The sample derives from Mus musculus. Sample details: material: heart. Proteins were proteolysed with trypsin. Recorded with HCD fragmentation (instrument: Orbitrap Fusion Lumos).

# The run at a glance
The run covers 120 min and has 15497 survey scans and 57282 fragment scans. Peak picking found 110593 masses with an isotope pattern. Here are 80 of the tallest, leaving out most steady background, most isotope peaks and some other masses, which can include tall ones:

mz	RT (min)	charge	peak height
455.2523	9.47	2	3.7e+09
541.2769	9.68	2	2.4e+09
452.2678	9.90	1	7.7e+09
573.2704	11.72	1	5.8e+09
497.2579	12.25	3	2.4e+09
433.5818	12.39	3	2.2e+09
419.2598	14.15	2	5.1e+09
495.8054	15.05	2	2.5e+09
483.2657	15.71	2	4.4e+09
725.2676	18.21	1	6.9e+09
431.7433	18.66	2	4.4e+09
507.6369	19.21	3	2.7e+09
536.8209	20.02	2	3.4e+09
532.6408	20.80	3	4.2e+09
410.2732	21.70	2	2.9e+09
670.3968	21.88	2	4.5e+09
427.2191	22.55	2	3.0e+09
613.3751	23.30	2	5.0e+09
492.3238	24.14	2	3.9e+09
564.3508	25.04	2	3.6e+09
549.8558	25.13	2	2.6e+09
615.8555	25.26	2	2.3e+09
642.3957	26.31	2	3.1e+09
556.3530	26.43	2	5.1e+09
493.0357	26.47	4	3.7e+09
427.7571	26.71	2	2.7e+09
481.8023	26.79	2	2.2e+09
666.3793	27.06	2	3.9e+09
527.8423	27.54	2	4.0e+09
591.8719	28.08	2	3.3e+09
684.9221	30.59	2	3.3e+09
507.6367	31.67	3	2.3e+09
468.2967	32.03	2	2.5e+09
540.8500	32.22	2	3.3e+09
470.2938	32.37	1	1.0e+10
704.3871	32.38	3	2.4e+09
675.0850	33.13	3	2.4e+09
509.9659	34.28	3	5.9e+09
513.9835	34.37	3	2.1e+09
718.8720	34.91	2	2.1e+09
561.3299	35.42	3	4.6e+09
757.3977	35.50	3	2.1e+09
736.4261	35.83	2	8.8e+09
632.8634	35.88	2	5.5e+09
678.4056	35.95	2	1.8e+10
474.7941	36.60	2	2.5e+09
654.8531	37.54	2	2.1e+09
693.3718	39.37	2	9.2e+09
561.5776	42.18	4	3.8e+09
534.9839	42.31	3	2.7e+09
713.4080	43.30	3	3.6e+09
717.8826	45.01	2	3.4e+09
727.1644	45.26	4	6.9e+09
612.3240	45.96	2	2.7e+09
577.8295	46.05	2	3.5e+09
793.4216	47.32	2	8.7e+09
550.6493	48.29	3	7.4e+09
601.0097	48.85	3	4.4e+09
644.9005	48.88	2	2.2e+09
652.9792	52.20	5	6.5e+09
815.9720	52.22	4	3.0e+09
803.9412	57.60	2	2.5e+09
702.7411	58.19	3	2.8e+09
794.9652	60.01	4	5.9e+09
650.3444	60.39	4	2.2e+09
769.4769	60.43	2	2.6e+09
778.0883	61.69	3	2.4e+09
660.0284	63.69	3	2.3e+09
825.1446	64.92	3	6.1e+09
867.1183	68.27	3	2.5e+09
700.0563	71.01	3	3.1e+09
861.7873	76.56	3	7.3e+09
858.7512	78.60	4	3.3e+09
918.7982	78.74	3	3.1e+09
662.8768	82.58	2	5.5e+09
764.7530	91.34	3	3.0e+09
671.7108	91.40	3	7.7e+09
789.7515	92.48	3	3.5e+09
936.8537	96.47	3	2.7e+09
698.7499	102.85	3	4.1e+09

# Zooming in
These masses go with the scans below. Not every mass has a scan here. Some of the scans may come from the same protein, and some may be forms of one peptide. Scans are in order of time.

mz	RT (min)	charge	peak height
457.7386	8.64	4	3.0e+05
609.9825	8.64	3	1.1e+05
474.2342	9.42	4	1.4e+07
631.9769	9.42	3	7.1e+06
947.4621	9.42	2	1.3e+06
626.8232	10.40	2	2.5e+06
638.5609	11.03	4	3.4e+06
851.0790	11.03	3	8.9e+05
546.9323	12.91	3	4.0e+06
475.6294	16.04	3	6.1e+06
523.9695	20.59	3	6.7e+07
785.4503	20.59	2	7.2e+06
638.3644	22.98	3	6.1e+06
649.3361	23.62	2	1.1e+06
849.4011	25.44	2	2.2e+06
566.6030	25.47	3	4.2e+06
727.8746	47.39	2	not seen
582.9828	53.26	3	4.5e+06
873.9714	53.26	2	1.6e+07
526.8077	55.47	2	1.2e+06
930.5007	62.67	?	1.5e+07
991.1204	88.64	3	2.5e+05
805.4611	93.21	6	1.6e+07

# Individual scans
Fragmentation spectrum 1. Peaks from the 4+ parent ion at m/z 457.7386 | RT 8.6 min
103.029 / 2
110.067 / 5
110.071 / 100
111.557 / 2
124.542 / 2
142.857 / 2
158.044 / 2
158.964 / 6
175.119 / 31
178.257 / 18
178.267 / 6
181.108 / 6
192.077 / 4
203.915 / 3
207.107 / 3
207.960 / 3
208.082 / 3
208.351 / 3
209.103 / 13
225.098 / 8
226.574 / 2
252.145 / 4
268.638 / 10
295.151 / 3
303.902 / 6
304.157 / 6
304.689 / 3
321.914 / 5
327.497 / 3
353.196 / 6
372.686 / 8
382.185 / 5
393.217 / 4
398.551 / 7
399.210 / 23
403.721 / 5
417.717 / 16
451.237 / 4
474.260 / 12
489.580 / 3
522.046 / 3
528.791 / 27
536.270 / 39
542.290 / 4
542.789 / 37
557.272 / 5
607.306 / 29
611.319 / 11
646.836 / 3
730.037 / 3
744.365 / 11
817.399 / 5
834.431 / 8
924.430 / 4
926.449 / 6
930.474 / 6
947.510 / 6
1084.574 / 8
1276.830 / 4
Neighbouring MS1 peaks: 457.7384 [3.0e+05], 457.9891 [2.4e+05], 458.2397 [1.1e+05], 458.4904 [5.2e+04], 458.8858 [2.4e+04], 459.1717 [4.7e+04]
Peptide call: (+304.21)-ERDELHHAHSHR
Certainty: secure
From: Histidine rich calcium binding protein (Hrc, G5E8J6)
Marked peaks: Imm-H (110.071), y4 (536.270), b6^2 (542.789), y1 (175.119), y5 (607.306), y3 (399.210), b4^2 (417.717), internal HA (209.103), b5^2 (474.260), b7^2 (611.319), y6 (744.365), y4^2 (268.638), internal HS (225.098), y6^2 (372.686), b4 (834.431), b6 (1084.574), internal HA-28 (181.108), y5^2 (304.157), b3^2 (353.196), b5 (947.510), y3-17 (382.185), b4-17 (817.399), b8^2 (646.836), y2-17 (295.151)

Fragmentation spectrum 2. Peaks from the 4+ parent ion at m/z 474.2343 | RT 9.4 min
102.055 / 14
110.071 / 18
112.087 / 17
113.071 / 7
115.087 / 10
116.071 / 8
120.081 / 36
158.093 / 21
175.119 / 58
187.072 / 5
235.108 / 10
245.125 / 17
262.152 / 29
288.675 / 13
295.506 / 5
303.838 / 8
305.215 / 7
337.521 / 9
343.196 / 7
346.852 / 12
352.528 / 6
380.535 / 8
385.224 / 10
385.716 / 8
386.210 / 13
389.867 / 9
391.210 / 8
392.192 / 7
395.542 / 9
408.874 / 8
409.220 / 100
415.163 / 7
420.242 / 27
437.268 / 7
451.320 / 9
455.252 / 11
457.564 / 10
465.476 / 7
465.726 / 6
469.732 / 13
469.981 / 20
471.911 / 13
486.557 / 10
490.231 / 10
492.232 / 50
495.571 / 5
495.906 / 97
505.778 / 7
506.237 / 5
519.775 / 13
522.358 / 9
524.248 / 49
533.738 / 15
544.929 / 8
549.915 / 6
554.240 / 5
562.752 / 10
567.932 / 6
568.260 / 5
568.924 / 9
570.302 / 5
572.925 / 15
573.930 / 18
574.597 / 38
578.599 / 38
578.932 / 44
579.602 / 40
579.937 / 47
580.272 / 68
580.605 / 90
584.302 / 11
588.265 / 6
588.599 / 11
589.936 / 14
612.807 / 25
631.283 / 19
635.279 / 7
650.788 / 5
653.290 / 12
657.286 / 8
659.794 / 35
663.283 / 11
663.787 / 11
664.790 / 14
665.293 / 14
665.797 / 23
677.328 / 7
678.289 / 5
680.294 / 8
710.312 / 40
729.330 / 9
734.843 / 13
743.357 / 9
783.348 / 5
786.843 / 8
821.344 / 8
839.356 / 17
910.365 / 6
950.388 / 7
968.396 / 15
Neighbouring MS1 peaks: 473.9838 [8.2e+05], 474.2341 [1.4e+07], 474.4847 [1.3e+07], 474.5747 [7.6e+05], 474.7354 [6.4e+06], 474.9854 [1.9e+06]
Peptide call: (+304.21)-DRGHREEGEDFSR
Certainty: secure
From: Histidine rich calcium binding protein (Hrc, G5E8J6)
Marked peaks: y3 (409.220), b10^3 (495.906), y1 (175.119), y12^3 (492.232), y4 (524.248), y6 (710.312), Imm-F (120.081), y11^2 (659.794), y2 (262.152), b1 (420.242), b8-17^2 (612.807), y1-17 (158.093), prec-17^4 (469.981), y10^2 (631.283), Imm-H (110.071), Imm-R-17 (112.087), y7 (839.356), y2-17 (245.125), y8 (968.396), Imm-E (102.055), prec-18^4 (469.732), b2^2 (288.675), b10-17^2 (734.843), b6-17^2 (519.775), y5 (653.290), b5-17^2 (455.252), b7-17^2 (584.302), y9^2 (562.752), internal FS (235.108), b9^3 (457.564), b7^3 (395.542), y12-17^2 (729.330), b10^2 (743.357), b4^2 (385.716), y7-18 (821.344), y3-18 (391.210), b11^3 (544.929), y8-18 (950.388), y5-18 (635.279), y3-17 (392.192), b9-17^2 (677.328), whole tag (305.215), b6^3 (352.528), internal EG (187.072), y11-18^2 (650.788), y9-17^2 (554.240), y4-18 (506.237)

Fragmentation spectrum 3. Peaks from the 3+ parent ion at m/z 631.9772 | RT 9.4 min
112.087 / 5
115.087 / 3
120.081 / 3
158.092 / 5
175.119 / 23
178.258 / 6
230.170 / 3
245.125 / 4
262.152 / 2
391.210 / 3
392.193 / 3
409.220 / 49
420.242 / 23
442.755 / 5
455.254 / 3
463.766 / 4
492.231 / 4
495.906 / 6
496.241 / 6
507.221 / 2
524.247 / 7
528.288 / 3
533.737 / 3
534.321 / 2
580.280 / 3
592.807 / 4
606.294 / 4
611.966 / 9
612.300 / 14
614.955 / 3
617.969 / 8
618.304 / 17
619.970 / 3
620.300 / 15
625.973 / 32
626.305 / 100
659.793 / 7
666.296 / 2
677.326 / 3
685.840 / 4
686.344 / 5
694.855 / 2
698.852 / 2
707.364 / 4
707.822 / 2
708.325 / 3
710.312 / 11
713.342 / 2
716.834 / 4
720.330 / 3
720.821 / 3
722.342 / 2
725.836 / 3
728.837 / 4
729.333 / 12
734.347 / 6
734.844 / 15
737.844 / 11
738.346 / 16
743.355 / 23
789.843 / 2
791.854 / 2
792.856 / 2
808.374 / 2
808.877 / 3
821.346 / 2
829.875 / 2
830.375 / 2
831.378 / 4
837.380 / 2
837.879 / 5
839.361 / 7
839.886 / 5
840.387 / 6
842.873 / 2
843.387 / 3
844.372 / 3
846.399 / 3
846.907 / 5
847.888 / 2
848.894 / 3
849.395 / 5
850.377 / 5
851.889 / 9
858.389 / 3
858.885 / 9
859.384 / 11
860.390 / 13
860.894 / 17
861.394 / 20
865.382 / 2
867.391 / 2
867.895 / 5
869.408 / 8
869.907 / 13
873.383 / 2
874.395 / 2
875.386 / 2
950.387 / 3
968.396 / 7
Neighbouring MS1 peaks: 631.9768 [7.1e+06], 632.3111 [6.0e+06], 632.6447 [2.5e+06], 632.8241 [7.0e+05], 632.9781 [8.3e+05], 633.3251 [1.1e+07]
The same neutral mass as scan 2, at another charge and at about the same time. Shared peaks include scan 2's y2, y3, y4, y6, y7, y8, y11^2 and y12^3.
Peptide call: (+304.21)-DRGHREEGEDFSR
Certainty: secure
From: Histidine rich calcium binding protein (Hrc, G5E8J6)
Marked peaks: prec-17^3 (626.305), y3 (409.220), prec-18^3 (625.973), b1 (420.242), b10^2 (743.355), y1 (175.119), y12^2+i (738.346), b10-17^2 (734.844), y12-17^2 (729.333), y12^2 (737.844), y6 (710.312), b12-17^2 (851.889), y7 (839.361), y4 (524.247), y11^2 (659.793), y8 (968.396), b10-18^2 (734.347), y1-17 (158.092), b9^2+i (686.344), Imm-R-17 (112.087), y12^3 (492.231), y12-18^2 (728.837), b9^2 (685.840), b7^2 (592.807), b5^2 (463.766), y2-17 (245.125), y3-17 (392.193), y8-18 (950.387), b9-17^2 (677.326), Imm-F (120.081), b5-17^2 (455.254), b6^2 (528.288), y3-18 (391.210), b11-17^2+i (808.877), y2 (262.152), y7-18 (821.346), y4-17 (507.221), b11-17^2 (808.374)

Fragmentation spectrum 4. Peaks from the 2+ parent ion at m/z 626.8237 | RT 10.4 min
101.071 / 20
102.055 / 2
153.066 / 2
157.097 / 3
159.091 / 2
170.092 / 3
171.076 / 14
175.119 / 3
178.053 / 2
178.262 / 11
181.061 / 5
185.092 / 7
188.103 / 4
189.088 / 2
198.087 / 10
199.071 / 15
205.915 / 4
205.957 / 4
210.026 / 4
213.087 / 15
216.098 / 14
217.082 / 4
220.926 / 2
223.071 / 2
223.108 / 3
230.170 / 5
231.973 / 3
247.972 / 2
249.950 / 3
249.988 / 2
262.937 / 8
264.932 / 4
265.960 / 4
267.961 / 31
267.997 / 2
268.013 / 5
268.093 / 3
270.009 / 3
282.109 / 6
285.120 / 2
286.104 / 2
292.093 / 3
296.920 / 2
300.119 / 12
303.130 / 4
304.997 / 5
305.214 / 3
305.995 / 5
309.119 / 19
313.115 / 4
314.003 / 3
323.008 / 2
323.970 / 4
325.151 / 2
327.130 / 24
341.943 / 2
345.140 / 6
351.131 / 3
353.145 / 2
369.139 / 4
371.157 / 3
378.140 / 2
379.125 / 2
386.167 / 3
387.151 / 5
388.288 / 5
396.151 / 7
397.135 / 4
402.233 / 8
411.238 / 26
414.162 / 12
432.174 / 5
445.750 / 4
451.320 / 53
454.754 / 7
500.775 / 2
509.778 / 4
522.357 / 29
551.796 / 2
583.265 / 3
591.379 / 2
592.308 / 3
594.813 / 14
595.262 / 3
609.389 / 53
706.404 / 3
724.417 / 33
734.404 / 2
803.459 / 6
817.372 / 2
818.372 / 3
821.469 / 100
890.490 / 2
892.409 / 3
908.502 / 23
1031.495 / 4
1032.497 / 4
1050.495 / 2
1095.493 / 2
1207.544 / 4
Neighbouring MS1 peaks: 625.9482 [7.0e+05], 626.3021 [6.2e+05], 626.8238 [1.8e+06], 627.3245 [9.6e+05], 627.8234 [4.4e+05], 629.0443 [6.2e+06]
Peptide call: ESQSPDSAK(+304.21)
Certainty: secure
From: a variant or close relative of Sorbin and SH3 domain-containing protein 2 (Sorbs2, Q3UTJ2)
Marked peaks: y5 (821.469), y1 (451.320), y3 (609.389), y4 (724.417), y2 (522.357), y5^2 (411.238), b3-18 (327.130), y6 (908.502), Imm-Q (101.071), b2-18 (199.071), internal PD (213.087), internal SQ (216.098), b4-18 (414.162), internal SPD (300.119), internal SQ-18 (198.087), y5-18^2 (402.233), internal SP (185.092), y6^2 (454.754), b3 (345.140), y5-18 (803.459), internal SPD-18 (282.109), b4 (432.174), internal SPDS (387.151), internal SQ-28 (188.103), y7-18^2 (509.778), b2 (217.082), internal SQS (303.130), y6-18^2 (445.750), y4-18 (706.404), whole tag (305.214), internal PDSA (371.157), internal SP-28 (157.097), y3-18 (591.379), a1 (102.055), internal SQS-18 (285.120), y6-18 (890.490), a2 (189.088)

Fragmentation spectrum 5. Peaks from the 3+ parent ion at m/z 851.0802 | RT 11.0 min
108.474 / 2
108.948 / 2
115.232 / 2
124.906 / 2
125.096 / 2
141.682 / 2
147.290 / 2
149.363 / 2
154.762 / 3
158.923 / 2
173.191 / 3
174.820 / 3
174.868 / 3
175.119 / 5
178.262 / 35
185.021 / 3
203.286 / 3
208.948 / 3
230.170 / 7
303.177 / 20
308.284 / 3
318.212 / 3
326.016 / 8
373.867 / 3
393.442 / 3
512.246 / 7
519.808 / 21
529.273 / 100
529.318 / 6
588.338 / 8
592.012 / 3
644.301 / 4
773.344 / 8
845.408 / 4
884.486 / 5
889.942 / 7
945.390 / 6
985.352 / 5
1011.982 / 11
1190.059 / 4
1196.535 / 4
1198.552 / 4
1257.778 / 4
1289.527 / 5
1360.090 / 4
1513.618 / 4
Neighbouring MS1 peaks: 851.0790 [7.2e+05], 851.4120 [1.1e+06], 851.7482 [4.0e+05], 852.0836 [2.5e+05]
Peptide call: (+304.21)-K(+304.21)EGDHSSQEGDEDPEQR
Certainty: secure
From: Histidine rich calcium binding protein (Hrc, G5E8J6)
Marked peaks: y4 (529.273), b4^2 (519.808), y2 (303.177), b13^2 (1011.982), b5^2 (588.338), y6 (773.344), b11^2 (889.942), y4-17 (512.246), y8 (945.390), y11 (1289.527), y1 (175.119), prec-17^3 (845.408), y5 (644.301), y13 (1513.618)

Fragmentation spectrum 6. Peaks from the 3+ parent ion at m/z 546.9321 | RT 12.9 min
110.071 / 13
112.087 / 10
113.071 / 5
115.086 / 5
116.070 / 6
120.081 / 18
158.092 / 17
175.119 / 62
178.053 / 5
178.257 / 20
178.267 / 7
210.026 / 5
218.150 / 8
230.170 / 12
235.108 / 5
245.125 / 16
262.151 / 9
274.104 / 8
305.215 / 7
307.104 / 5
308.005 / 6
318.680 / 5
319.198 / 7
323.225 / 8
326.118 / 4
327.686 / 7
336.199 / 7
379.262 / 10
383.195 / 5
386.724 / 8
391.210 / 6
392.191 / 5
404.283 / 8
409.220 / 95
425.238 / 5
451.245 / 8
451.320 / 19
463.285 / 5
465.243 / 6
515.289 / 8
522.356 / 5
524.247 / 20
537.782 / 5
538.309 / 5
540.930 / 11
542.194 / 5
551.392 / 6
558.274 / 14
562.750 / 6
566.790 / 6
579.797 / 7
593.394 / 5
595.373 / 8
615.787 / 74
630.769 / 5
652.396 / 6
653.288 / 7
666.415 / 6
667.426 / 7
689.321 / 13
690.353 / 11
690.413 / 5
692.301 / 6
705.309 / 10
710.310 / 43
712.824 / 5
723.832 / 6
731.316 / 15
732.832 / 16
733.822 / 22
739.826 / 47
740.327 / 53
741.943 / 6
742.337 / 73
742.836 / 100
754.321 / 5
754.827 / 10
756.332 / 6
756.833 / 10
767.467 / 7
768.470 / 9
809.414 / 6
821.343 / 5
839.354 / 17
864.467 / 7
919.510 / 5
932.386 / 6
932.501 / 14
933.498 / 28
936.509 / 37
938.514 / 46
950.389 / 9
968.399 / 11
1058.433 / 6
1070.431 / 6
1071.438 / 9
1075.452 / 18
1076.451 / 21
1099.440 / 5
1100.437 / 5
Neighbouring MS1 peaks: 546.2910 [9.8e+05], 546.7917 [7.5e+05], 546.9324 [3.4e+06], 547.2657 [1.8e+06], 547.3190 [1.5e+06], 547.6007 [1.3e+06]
Compared with scan 2, this peptide measures about 255.13 Da lighter. Shared peaks include that scan's y2, y3, y4, y5, y6, y7, y8 and y9^2. Moved by the same mass, divided by the ion's charge: that scan's b10^2 to 615.787 (b8^2 here).
Peptide call: (+304.21)-GH(+15.99)REEGEDFSR
Certainty: favoured
From: Histidine rich calcium binding protein (Hrc, G5E8J6), if the peptide is right
Marked peaks: y3 (409.220), b8^2 (615.787), y1 (175.119), y6 (710.310), y4 (524.247), Imm-F (120.081), y1-17 (158.092), y7 (839.354), b10^2 (732.832), y2-17 (245.125), b7^2 (558.274), Imm-H (110.071), b9^2 (689.321), prec-18^3 (540.930), y8 (968.399), Imm-R-17 (112.087), y8-18 (950.389), y2 (262.151), b2 (515.289), whole tag (305.215), y5 (653.288), b3^2 (336.199), b3-17^2 (327.686), y9^2 (562.750), b10-18^2 (723.832), y6-18 (692.301), b5^2 (465.243), y3-18 (391.210), y10-17^2 (630.769), y3-17 (392.191), y7-18 (821.343)

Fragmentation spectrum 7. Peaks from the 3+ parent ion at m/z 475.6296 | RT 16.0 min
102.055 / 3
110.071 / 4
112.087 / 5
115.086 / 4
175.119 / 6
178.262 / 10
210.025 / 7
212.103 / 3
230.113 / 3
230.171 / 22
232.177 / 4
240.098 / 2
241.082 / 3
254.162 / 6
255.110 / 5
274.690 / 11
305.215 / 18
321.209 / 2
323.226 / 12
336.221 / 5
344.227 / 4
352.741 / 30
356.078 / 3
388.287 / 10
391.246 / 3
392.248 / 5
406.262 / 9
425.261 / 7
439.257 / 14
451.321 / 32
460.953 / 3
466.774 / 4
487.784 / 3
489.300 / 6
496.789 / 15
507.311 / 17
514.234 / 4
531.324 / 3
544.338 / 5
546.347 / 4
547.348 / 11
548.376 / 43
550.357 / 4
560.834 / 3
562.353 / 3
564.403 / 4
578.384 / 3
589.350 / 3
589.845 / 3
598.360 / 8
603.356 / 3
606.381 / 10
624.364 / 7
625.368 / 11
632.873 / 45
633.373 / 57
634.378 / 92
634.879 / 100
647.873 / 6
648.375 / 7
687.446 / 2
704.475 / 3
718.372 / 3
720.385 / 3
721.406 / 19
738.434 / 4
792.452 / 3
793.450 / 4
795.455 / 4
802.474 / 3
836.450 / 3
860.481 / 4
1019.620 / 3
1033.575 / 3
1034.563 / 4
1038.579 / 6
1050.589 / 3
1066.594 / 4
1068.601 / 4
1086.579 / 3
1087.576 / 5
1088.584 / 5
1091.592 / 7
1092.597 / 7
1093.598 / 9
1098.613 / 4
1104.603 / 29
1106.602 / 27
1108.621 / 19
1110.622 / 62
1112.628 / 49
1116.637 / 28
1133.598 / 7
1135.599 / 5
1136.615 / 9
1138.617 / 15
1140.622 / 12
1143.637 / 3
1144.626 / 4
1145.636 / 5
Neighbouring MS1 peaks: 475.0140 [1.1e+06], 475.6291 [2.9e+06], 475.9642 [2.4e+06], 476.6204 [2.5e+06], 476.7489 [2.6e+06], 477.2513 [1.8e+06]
Peptide call: (+304.21)-TTVDRPK(+304.21)
Certainty: secure
From: Sorbin and SH3 domain-containing protein 2 (Sorbs2, Q3UTJ2)
Marked peaks: y2 (548.376), y1 (451.321), y3^2 (352.741), b4 (721.406), whole tag (305.215), b2 (507.311), b5^2 (439.257), y2^2 (274.690), b3 (606.381), b1 (406.262), b2-18 (489.300), Imm-R-17 (112.087), b5-17 (860.481), y3-17^2 (344.227), a3 (578.384), y6 (1019.620), y3 (704.475), y4-17 (802.474), b6^2 (487.784), y3-17 (687.446)

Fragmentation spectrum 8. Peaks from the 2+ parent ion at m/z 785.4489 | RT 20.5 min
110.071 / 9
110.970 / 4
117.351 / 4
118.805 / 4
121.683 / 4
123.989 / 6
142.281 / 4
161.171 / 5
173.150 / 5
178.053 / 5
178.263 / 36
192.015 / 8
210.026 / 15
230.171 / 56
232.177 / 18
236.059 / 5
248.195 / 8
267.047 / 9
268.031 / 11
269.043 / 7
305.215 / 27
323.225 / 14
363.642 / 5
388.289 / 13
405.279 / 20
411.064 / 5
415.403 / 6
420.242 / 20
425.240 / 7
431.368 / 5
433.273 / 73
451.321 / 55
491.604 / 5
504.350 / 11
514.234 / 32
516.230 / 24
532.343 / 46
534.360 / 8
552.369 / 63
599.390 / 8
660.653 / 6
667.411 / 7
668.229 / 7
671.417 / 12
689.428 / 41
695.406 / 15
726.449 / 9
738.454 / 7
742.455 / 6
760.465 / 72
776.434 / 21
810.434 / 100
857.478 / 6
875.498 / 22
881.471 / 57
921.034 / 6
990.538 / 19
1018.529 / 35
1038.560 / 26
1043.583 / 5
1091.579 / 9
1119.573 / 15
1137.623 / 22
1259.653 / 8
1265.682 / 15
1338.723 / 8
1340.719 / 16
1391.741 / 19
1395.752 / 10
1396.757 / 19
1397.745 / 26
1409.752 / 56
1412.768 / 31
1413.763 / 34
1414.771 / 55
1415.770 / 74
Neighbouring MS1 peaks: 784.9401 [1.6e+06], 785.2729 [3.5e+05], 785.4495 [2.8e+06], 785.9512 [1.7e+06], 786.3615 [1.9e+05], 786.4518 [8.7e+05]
Peptide call: (+304.21)-QVYDAHTK(+304.21)
Certainty: secure
From: Caveolin-1 (Cav1, P49817)
Marked peaks: b4 (810.434), b1 (433.273), y4 (760.465), y2 (552.369), b5 (881.471), y1 (451.321), b2 (532.343), y3 (689.428), b6 (1018.529), whole tag (305.215), y6 (1038.560), y5 (875.498), y7 (1137.623), a1 (405.279), a6 (990.538), b7 (1119.573), b3 (695.406), y3-18 (671.417), a2 (504.350), Imm-H (110.071), a7 (1091.579), y2-18 (534.360), a3 (667.411), y4-18 (742.455), y5-18 (857.478)

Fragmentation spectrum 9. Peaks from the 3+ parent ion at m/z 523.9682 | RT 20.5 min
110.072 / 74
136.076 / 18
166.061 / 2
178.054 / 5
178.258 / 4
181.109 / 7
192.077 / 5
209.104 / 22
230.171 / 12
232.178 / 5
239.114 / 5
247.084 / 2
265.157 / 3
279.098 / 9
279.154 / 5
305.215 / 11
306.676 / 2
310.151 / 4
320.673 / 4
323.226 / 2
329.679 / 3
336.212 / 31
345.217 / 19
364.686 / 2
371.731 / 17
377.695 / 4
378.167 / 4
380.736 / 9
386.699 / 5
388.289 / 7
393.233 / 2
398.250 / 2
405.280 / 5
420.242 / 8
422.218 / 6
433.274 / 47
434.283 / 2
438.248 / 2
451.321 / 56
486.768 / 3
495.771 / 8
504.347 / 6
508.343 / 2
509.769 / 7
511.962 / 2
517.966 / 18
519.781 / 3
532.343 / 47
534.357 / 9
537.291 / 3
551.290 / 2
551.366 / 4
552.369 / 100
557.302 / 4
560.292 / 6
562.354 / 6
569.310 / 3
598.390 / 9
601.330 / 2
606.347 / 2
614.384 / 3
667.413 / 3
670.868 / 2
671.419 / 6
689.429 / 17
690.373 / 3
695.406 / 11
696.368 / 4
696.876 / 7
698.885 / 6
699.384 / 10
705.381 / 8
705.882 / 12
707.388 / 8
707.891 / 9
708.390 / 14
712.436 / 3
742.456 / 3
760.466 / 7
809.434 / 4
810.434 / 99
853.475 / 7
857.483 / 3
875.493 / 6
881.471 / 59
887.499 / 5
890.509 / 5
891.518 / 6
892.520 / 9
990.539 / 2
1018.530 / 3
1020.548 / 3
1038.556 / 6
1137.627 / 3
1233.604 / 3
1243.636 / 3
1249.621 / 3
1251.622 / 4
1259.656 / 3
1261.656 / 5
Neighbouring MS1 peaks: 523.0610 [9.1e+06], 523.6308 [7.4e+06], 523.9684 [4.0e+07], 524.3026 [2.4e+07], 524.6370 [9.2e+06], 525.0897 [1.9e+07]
Same neutral mass as scan 8, in a different charge state and at about the same time. The peaks in common include that scan's b6, y1, y2, y3, y4, y5, y6 and y7.
Peptide call: (+304.21)-QVYDAHTK(+304.21)
Certainty: secure
From: Caveolin-1 (Cav1, P49817)
Marked peaks: y2 (552.369), b4 (810.434), Imm-H (110.072), b5 (881.471), y1 (451.321), b2 (532.343), b1 (433.274), y3-18^2 (336.212), internal AH (209.104), y3^2 (345.217), Imm-Y (136.076), prec-18^3 (517.966), y3 (689.429), y4-18^2 (371.731), whole tag (305.215), b3 (695.406), y4^2 (380.736), internal YD (279.098), y2-18 (534.357), a5 (853.475), b6^2 (509.769), internal AH-28 (181.109), y4 (760.466), y5 (875.493), y3-18 (671.419), b7^2 (560.292), y6 (1038.556), a2 (504.347), a1 (405.280), internal HT (239.114), internal AHT (310.151), internal VYD (378.167), b6 (1018.530), y7^2 (569.310), y6^2 (519.781), a3 (667.413), y7 (1137.627), y4-18 (742.456), y6-18 (1020.548), y5-18 (857.483), a6 (990.539), b7-18^2 (551.290), y5^2 (438.248)

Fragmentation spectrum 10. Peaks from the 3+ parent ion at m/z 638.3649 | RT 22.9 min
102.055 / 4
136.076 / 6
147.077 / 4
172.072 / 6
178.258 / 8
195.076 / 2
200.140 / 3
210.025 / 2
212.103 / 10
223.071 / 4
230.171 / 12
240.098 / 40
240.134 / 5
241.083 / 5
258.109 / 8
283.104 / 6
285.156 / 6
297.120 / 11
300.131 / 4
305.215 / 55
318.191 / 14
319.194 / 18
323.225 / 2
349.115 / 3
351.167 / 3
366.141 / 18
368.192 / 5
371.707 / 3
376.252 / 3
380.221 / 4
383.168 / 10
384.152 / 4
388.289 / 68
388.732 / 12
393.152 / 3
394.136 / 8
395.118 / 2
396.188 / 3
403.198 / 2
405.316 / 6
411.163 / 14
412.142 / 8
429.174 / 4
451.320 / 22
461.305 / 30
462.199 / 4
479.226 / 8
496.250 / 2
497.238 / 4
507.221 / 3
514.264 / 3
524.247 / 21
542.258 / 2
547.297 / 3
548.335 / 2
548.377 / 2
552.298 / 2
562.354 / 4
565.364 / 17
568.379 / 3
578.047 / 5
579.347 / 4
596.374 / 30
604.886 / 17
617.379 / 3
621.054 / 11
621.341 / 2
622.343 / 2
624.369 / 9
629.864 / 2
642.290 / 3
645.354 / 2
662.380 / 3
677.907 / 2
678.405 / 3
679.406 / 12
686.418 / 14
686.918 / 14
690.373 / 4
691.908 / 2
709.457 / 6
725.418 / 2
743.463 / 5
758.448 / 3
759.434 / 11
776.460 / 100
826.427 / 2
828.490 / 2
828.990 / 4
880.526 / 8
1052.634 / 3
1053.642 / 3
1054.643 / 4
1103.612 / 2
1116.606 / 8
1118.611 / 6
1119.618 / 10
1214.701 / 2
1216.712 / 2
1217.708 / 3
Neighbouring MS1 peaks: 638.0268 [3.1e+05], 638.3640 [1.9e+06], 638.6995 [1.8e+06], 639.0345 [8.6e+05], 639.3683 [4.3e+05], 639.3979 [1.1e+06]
Peptide call: EQGNIYK(+304.21)PNNK(+304.21)
Certainty: secure
From: Caveolin-1 (Cav1, P49817)
Marked peaks: y4 (776.460), whole tag (305.215), b2-18 (240.098), y5-17^2 (596.374), y1 (451.320), b5-18 (524.247), y2 (565.364), y5^2 (604.886), y6^2+i (686.918), y6^2 (686.418), b4-18 (411.163), y3 (679.406), y4^2 (388.732), y4-17 (759.434), b3-18 (297.120), b7-18 (1119.618), internal PN (212.103), b2 (258.109), b4-17 (412.142), Imm-Y (136.076), internal GNI (285.156), internal GN (172.072), internal IYK(+304.21) (709.457), b2-17 (241.083), a1 (102.055), y9^2+i (828.990), y4-17^2 (380.221), internal QGN (300.131), b4 (429.174), y3-17 (662.380), y4-18 (758.448), y6-17^2+i (678.405), a5 (514.264), y9^2 (828.490), y6-17^2 (677.907), y2-17 (548.335), b5 (542.258)

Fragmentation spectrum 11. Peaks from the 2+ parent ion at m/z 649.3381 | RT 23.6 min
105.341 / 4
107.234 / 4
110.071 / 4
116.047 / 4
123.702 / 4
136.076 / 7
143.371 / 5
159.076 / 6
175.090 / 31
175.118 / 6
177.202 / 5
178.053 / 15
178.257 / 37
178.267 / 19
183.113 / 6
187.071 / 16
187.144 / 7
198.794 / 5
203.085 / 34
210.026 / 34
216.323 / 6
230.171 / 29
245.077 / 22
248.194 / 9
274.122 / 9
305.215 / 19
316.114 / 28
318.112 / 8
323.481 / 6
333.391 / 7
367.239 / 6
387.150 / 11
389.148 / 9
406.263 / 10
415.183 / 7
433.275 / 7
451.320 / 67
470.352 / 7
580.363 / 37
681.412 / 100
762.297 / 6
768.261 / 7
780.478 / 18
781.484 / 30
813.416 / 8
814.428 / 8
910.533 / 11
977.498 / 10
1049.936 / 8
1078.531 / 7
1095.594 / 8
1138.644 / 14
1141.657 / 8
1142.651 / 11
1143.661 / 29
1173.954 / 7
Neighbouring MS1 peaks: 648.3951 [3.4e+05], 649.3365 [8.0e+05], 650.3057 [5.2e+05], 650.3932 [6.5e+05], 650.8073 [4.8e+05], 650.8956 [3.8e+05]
Peptide call: AMADEVTEK(+304.21)
Certainty: secure
From: Caveolin-1 (Cav1, P49817)
Marked peaks: y3 (681.412), y1 (451.320), y2 (580.363), b2 (203.085), a2 (175.090), internal ADE (316.114), whole tag (305.215), y4 (780.478), b4 (389.148), b3 (274.122), internal MAD (318.112), y7 (1095.594), internal ADEV (415.183)

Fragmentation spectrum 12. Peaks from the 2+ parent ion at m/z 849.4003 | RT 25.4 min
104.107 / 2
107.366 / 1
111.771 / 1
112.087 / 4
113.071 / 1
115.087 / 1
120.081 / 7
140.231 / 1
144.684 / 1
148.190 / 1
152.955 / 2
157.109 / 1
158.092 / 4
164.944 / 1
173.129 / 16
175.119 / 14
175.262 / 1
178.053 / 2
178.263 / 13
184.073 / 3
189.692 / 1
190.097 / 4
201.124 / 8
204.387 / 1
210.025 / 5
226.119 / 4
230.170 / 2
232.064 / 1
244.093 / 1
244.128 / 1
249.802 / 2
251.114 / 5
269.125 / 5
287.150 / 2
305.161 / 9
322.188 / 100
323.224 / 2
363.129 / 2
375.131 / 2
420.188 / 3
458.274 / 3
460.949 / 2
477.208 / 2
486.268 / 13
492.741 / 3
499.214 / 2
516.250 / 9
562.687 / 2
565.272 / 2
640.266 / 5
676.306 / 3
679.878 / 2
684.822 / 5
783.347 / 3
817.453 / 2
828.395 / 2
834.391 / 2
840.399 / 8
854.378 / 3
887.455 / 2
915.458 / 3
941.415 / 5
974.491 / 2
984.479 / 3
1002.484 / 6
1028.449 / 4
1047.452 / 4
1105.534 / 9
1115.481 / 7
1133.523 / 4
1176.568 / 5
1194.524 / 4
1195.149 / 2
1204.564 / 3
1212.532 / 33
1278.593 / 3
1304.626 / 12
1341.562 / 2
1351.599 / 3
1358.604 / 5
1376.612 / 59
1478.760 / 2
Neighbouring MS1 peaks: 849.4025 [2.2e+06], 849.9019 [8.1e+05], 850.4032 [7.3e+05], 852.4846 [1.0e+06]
Peptide call: SLERPSSSASMAGDFR
Certainty: secure
From: Sorbin and SH3 domain-containing protein 2 (Sorbs2, Q3UTJ2)
Marked peaks: y2 (322.188), b14 (1376.612), y12 (1212.532), a2 (173.129), y1 (175.119), b4 (486.268), a11 (1105.534), y2-17 (305.161), b2 (201.124), prec-18^2 (840.399), Imm-F (120.081), y11 (1115.481), b10 (1002.484), y13^2 (684.822), b14-18 (1358.604), y9 (941.415), a12 (1176.568), y10 (1028.449), y1-17 (158.092), b11 (1133.523), y12-18 (1194.524), Imm-R-17 (112.087), b9 (915.458), y13-17^2 (676.306), b12 (1204.564), b10-18 (984.479), b10-18^2 (492.741), y8 (854.378), y7 (783.347), y13-17 (1351.599), y3-17 (420.188), a4 (458.274), a9 (887.455), y4-17 (477.208), a10 (974.491), y5 (565.272), internal MAGD (375.131), internal AGD (244.093), y1-18 (157.109)

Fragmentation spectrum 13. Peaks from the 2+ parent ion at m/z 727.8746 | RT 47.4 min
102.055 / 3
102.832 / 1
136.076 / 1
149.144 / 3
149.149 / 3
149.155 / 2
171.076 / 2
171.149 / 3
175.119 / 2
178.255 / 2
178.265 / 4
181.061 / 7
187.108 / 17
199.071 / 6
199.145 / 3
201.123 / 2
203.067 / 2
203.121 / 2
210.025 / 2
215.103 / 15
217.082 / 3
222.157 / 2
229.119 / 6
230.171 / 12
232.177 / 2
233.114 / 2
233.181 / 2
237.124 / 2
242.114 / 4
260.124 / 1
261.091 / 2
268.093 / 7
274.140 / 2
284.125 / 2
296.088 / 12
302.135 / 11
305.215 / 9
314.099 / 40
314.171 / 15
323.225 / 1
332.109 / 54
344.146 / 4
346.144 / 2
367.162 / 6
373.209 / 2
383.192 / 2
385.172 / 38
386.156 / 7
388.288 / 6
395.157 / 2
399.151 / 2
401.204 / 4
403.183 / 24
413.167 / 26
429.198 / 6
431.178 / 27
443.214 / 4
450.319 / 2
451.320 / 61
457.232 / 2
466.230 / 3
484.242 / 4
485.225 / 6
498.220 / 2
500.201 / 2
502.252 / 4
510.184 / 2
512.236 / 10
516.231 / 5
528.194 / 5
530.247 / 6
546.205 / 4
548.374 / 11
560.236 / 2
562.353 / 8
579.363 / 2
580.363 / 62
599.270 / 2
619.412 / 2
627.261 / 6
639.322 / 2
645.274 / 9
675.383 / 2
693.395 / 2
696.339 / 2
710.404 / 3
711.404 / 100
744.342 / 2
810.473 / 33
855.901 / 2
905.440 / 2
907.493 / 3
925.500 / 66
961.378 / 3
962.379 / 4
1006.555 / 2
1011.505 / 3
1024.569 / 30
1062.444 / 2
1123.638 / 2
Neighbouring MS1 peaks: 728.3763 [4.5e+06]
Peptide call: ESDVVDVMEK(+304.21)
Certainty: secure
From: Sorbin and SH3 domain-containing protein 2 (Sorbs2, Q3UTJ2)
Marked peaks: y3 (711.404), y5 (925.500), y2 (580.363), y1 (451.320), b3 (332.109), b3-18 (314.099), y4 (810.473), y6 (1024.569), b4 (431.178), b4-18 (413.167), a4 (403.183), internal DV-28 (187.108), internal DV (215.103), internal DVV (314.171), internal SDV (302.135), b5-18 (512.236), b6 (645.274), whole tag (305.215), y2-18 (562.353), internal DVVD (429.198), b2-18 (199.071), b6-18 (627.261), b5 (530.247), internal SDVV (401.204), a5 (502.252), a1 (102.055), b2 (217.082), internal VV (199.145), internal VV-28 (171.149), y5-18 (907.493), y7 (1123.638), internal ME (261.091), internal SD (203.067), internal SDV-18 (284.125), b7 (744.342), y3-18 (693.395), y6-18 (1006.555), internal DVM (346.144)

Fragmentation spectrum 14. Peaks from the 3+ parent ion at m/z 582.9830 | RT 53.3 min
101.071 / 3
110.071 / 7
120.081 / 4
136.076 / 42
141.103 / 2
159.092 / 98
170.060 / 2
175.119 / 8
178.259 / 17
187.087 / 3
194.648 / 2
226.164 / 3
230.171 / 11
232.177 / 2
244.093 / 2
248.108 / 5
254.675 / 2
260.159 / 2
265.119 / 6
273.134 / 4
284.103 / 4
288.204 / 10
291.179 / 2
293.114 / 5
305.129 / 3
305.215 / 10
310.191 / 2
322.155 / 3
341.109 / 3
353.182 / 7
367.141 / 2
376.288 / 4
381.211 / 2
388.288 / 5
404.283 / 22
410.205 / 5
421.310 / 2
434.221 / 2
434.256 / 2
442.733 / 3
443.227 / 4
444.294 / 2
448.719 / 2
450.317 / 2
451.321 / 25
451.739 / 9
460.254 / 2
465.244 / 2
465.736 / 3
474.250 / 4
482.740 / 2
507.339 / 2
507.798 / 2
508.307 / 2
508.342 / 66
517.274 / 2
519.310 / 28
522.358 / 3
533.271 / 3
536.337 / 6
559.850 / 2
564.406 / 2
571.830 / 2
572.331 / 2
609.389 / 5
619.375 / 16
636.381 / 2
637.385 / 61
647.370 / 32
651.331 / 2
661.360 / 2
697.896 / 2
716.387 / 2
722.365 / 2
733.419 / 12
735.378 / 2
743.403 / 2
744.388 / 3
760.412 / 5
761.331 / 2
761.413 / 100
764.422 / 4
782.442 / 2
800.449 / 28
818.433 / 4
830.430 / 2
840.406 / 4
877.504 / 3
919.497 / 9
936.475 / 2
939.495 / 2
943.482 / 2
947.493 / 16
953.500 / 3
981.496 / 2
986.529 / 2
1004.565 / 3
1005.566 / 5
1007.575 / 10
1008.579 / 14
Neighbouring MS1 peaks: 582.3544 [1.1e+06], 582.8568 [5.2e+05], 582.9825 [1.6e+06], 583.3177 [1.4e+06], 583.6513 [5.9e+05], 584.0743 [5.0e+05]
Peptide call: (+304.21)-VDQNWYEGK(+304.21)
Certainty: secure
From: Sorbin and SH3 domain-containing protein 2 (Sorbs2, Q3UTJ2)
Marked peaks: b4 (761.413), Imm-W (159.092), y2 (508.342), y3 (637.385), Imm-Y (136.076), b3 (647.370), b2 (519.310), y4 (800.449), y1 (451.321), b1 (404.283), b5 (947.493), a3 (619.375), a4 (733.419), whole tag (305.215), a5 (919.497), internal YE-28 (265.119), internal YE (293.114), a1 (376.288), y1^2 (226.164), b4-17 (744.388), Imm-Q (101.071), y2^2 (254.675), internal DQ (244.093), y3-18^2 (310.191), y4-18 (782.442), b4-18 (743.403), y5 (986.529)

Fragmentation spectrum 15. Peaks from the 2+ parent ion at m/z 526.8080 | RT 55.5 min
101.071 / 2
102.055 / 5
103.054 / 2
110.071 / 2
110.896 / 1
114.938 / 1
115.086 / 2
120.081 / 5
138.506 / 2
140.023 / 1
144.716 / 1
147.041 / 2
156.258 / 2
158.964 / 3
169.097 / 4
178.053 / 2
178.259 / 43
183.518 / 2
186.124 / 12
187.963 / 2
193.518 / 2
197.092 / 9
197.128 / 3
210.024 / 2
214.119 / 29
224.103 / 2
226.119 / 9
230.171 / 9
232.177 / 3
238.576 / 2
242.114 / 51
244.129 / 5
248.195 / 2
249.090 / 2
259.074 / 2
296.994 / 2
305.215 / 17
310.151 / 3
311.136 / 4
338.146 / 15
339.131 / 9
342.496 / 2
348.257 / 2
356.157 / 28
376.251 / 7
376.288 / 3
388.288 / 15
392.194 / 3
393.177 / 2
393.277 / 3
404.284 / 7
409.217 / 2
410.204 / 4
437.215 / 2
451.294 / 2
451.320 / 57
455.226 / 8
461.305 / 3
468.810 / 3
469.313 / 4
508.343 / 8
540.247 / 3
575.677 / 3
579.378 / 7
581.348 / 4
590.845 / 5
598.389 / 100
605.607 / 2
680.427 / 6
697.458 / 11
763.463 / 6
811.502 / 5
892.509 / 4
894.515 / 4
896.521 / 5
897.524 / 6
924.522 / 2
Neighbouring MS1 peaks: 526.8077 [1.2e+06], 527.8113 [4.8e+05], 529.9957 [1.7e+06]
Peptide call: GPSNVFK(+304.21)
Certainty: probable
From: Exosome RNA helicase MTR4 (Mtrex, Q9CZU3)
Marked peaks: y2 (598.389), y1 (451.320), b3 (242.114), a3 (214.119), b4 (356.157), whole tag (305.215), b4-18 (338.146), y3 (697.458), b4-17 (339.131), b5 (455.226), y3-17 (680.427), y4 (811.502), Imm-F (120.081), b3-18 (224.103), b5-18 (437.215)

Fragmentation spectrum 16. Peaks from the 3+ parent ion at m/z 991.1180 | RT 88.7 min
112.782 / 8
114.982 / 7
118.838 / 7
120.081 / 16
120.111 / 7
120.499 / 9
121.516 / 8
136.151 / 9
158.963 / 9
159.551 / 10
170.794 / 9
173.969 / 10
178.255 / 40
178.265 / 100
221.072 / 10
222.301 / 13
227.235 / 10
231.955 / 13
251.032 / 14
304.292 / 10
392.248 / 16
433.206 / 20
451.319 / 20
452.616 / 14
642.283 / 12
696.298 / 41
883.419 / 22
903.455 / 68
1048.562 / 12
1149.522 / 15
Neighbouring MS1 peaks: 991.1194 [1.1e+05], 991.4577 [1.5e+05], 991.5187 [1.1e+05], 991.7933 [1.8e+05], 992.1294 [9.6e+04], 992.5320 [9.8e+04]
Peptide call: (+304.21)-SC(+57.02)TTESC(+57.02)NFVLAM(+15.99)MDPTTTAEQR selected as M+1
Certainty: uncertain
From: Carnitine O-palmitoyltransferase 1, liver isoform (Cpt1a, P97742), if the peptide is right
Marked peaks: y8 (903.455), b5 (883.419), Imm-F (120.081), b1 (392.248), y10 (1149.522)

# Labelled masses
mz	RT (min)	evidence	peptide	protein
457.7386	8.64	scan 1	(+304.21)-ERDELHHAHSHR	Hrc
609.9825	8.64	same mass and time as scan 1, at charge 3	(+304.21)-ERDELHHAHSHR	Hrc
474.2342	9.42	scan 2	(+304.21)-DRGHREEGEDFSR	Hrc
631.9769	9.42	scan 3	(+304.21)-DRGHREEGEDFSR	Hrc
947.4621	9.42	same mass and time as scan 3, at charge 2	(+304.21)-DRGHREEGEDFSR	Hrc
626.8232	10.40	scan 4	ESQSPDSAK(+304.21)	a variant or close relative of Sorbs2
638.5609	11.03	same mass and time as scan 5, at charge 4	(+304.21)-K(+304.21)EGDHSSQEGDEDPEQR	Hrc
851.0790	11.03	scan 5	(+304.21)-K(+304.21)EGDHSSQEGDEDPEQR	Hrc
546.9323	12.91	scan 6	(+304.21)-GH(+15.99)REEGEDFSR (uncertain)	Hrc, if the peptide is right
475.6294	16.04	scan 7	(+304.21)-TTVDRPK(+304.21)	Sorbs2
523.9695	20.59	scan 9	(+304.21)-QVYDAHTK(+304.21)	Cav1
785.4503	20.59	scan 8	(+304.21)-QVYDAHTK(+304.21)	Cav1
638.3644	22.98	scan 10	EQGNIYK(+304.21)PNNK(+304.21)	Cav1
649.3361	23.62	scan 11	AMADEVTEK(+304.21)	Cav1
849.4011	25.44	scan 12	SLERPSSSASMAGDFR	Sorbs2
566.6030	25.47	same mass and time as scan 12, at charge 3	SLERPSSSASMAGDFR	Sorbs2
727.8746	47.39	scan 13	ESDVVDVMEK(+304.21)	Sorbs2
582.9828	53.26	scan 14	(+304.21)-VDQNWYEGK(+304.21)	Sorbs2
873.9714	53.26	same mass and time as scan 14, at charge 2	(+304.21)-VDQNWYEGK(+304.21)	Sorbs2
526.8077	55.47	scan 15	GPSNVFK(+304.21)	Mtrex
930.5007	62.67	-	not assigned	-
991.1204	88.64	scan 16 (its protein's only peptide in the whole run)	(+304.21)-SC(+57.02)TTESC(+57.02)NFVLAM(+15.99)MDPTTTAEQR selected as M+1 (uncertain)	Cpt1a, if the peptide is right (rests on one peptide)
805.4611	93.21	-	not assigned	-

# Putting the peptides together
- Scans 1, 2, 3 and 5: 3 peptides of Histidine rich calcium binding protein (Hrc, G5E8J6). These scans cover residues 70-82, 203-214 and 522-538 of its 738 residues. Scan 6 may belong here too.
- Scans 4, 7, 12, 13 and 14: 5 peptides of Sorbin and SH3 domain-containing protein 2 (Sorbs2, Q3UTJ2) or of its close relatives.
- Scans 8, 9, 10 and 11: 3 peptides of Caveolin-1 (Cav1, P49817). These scans cover residues 20-47 of its 178 residues.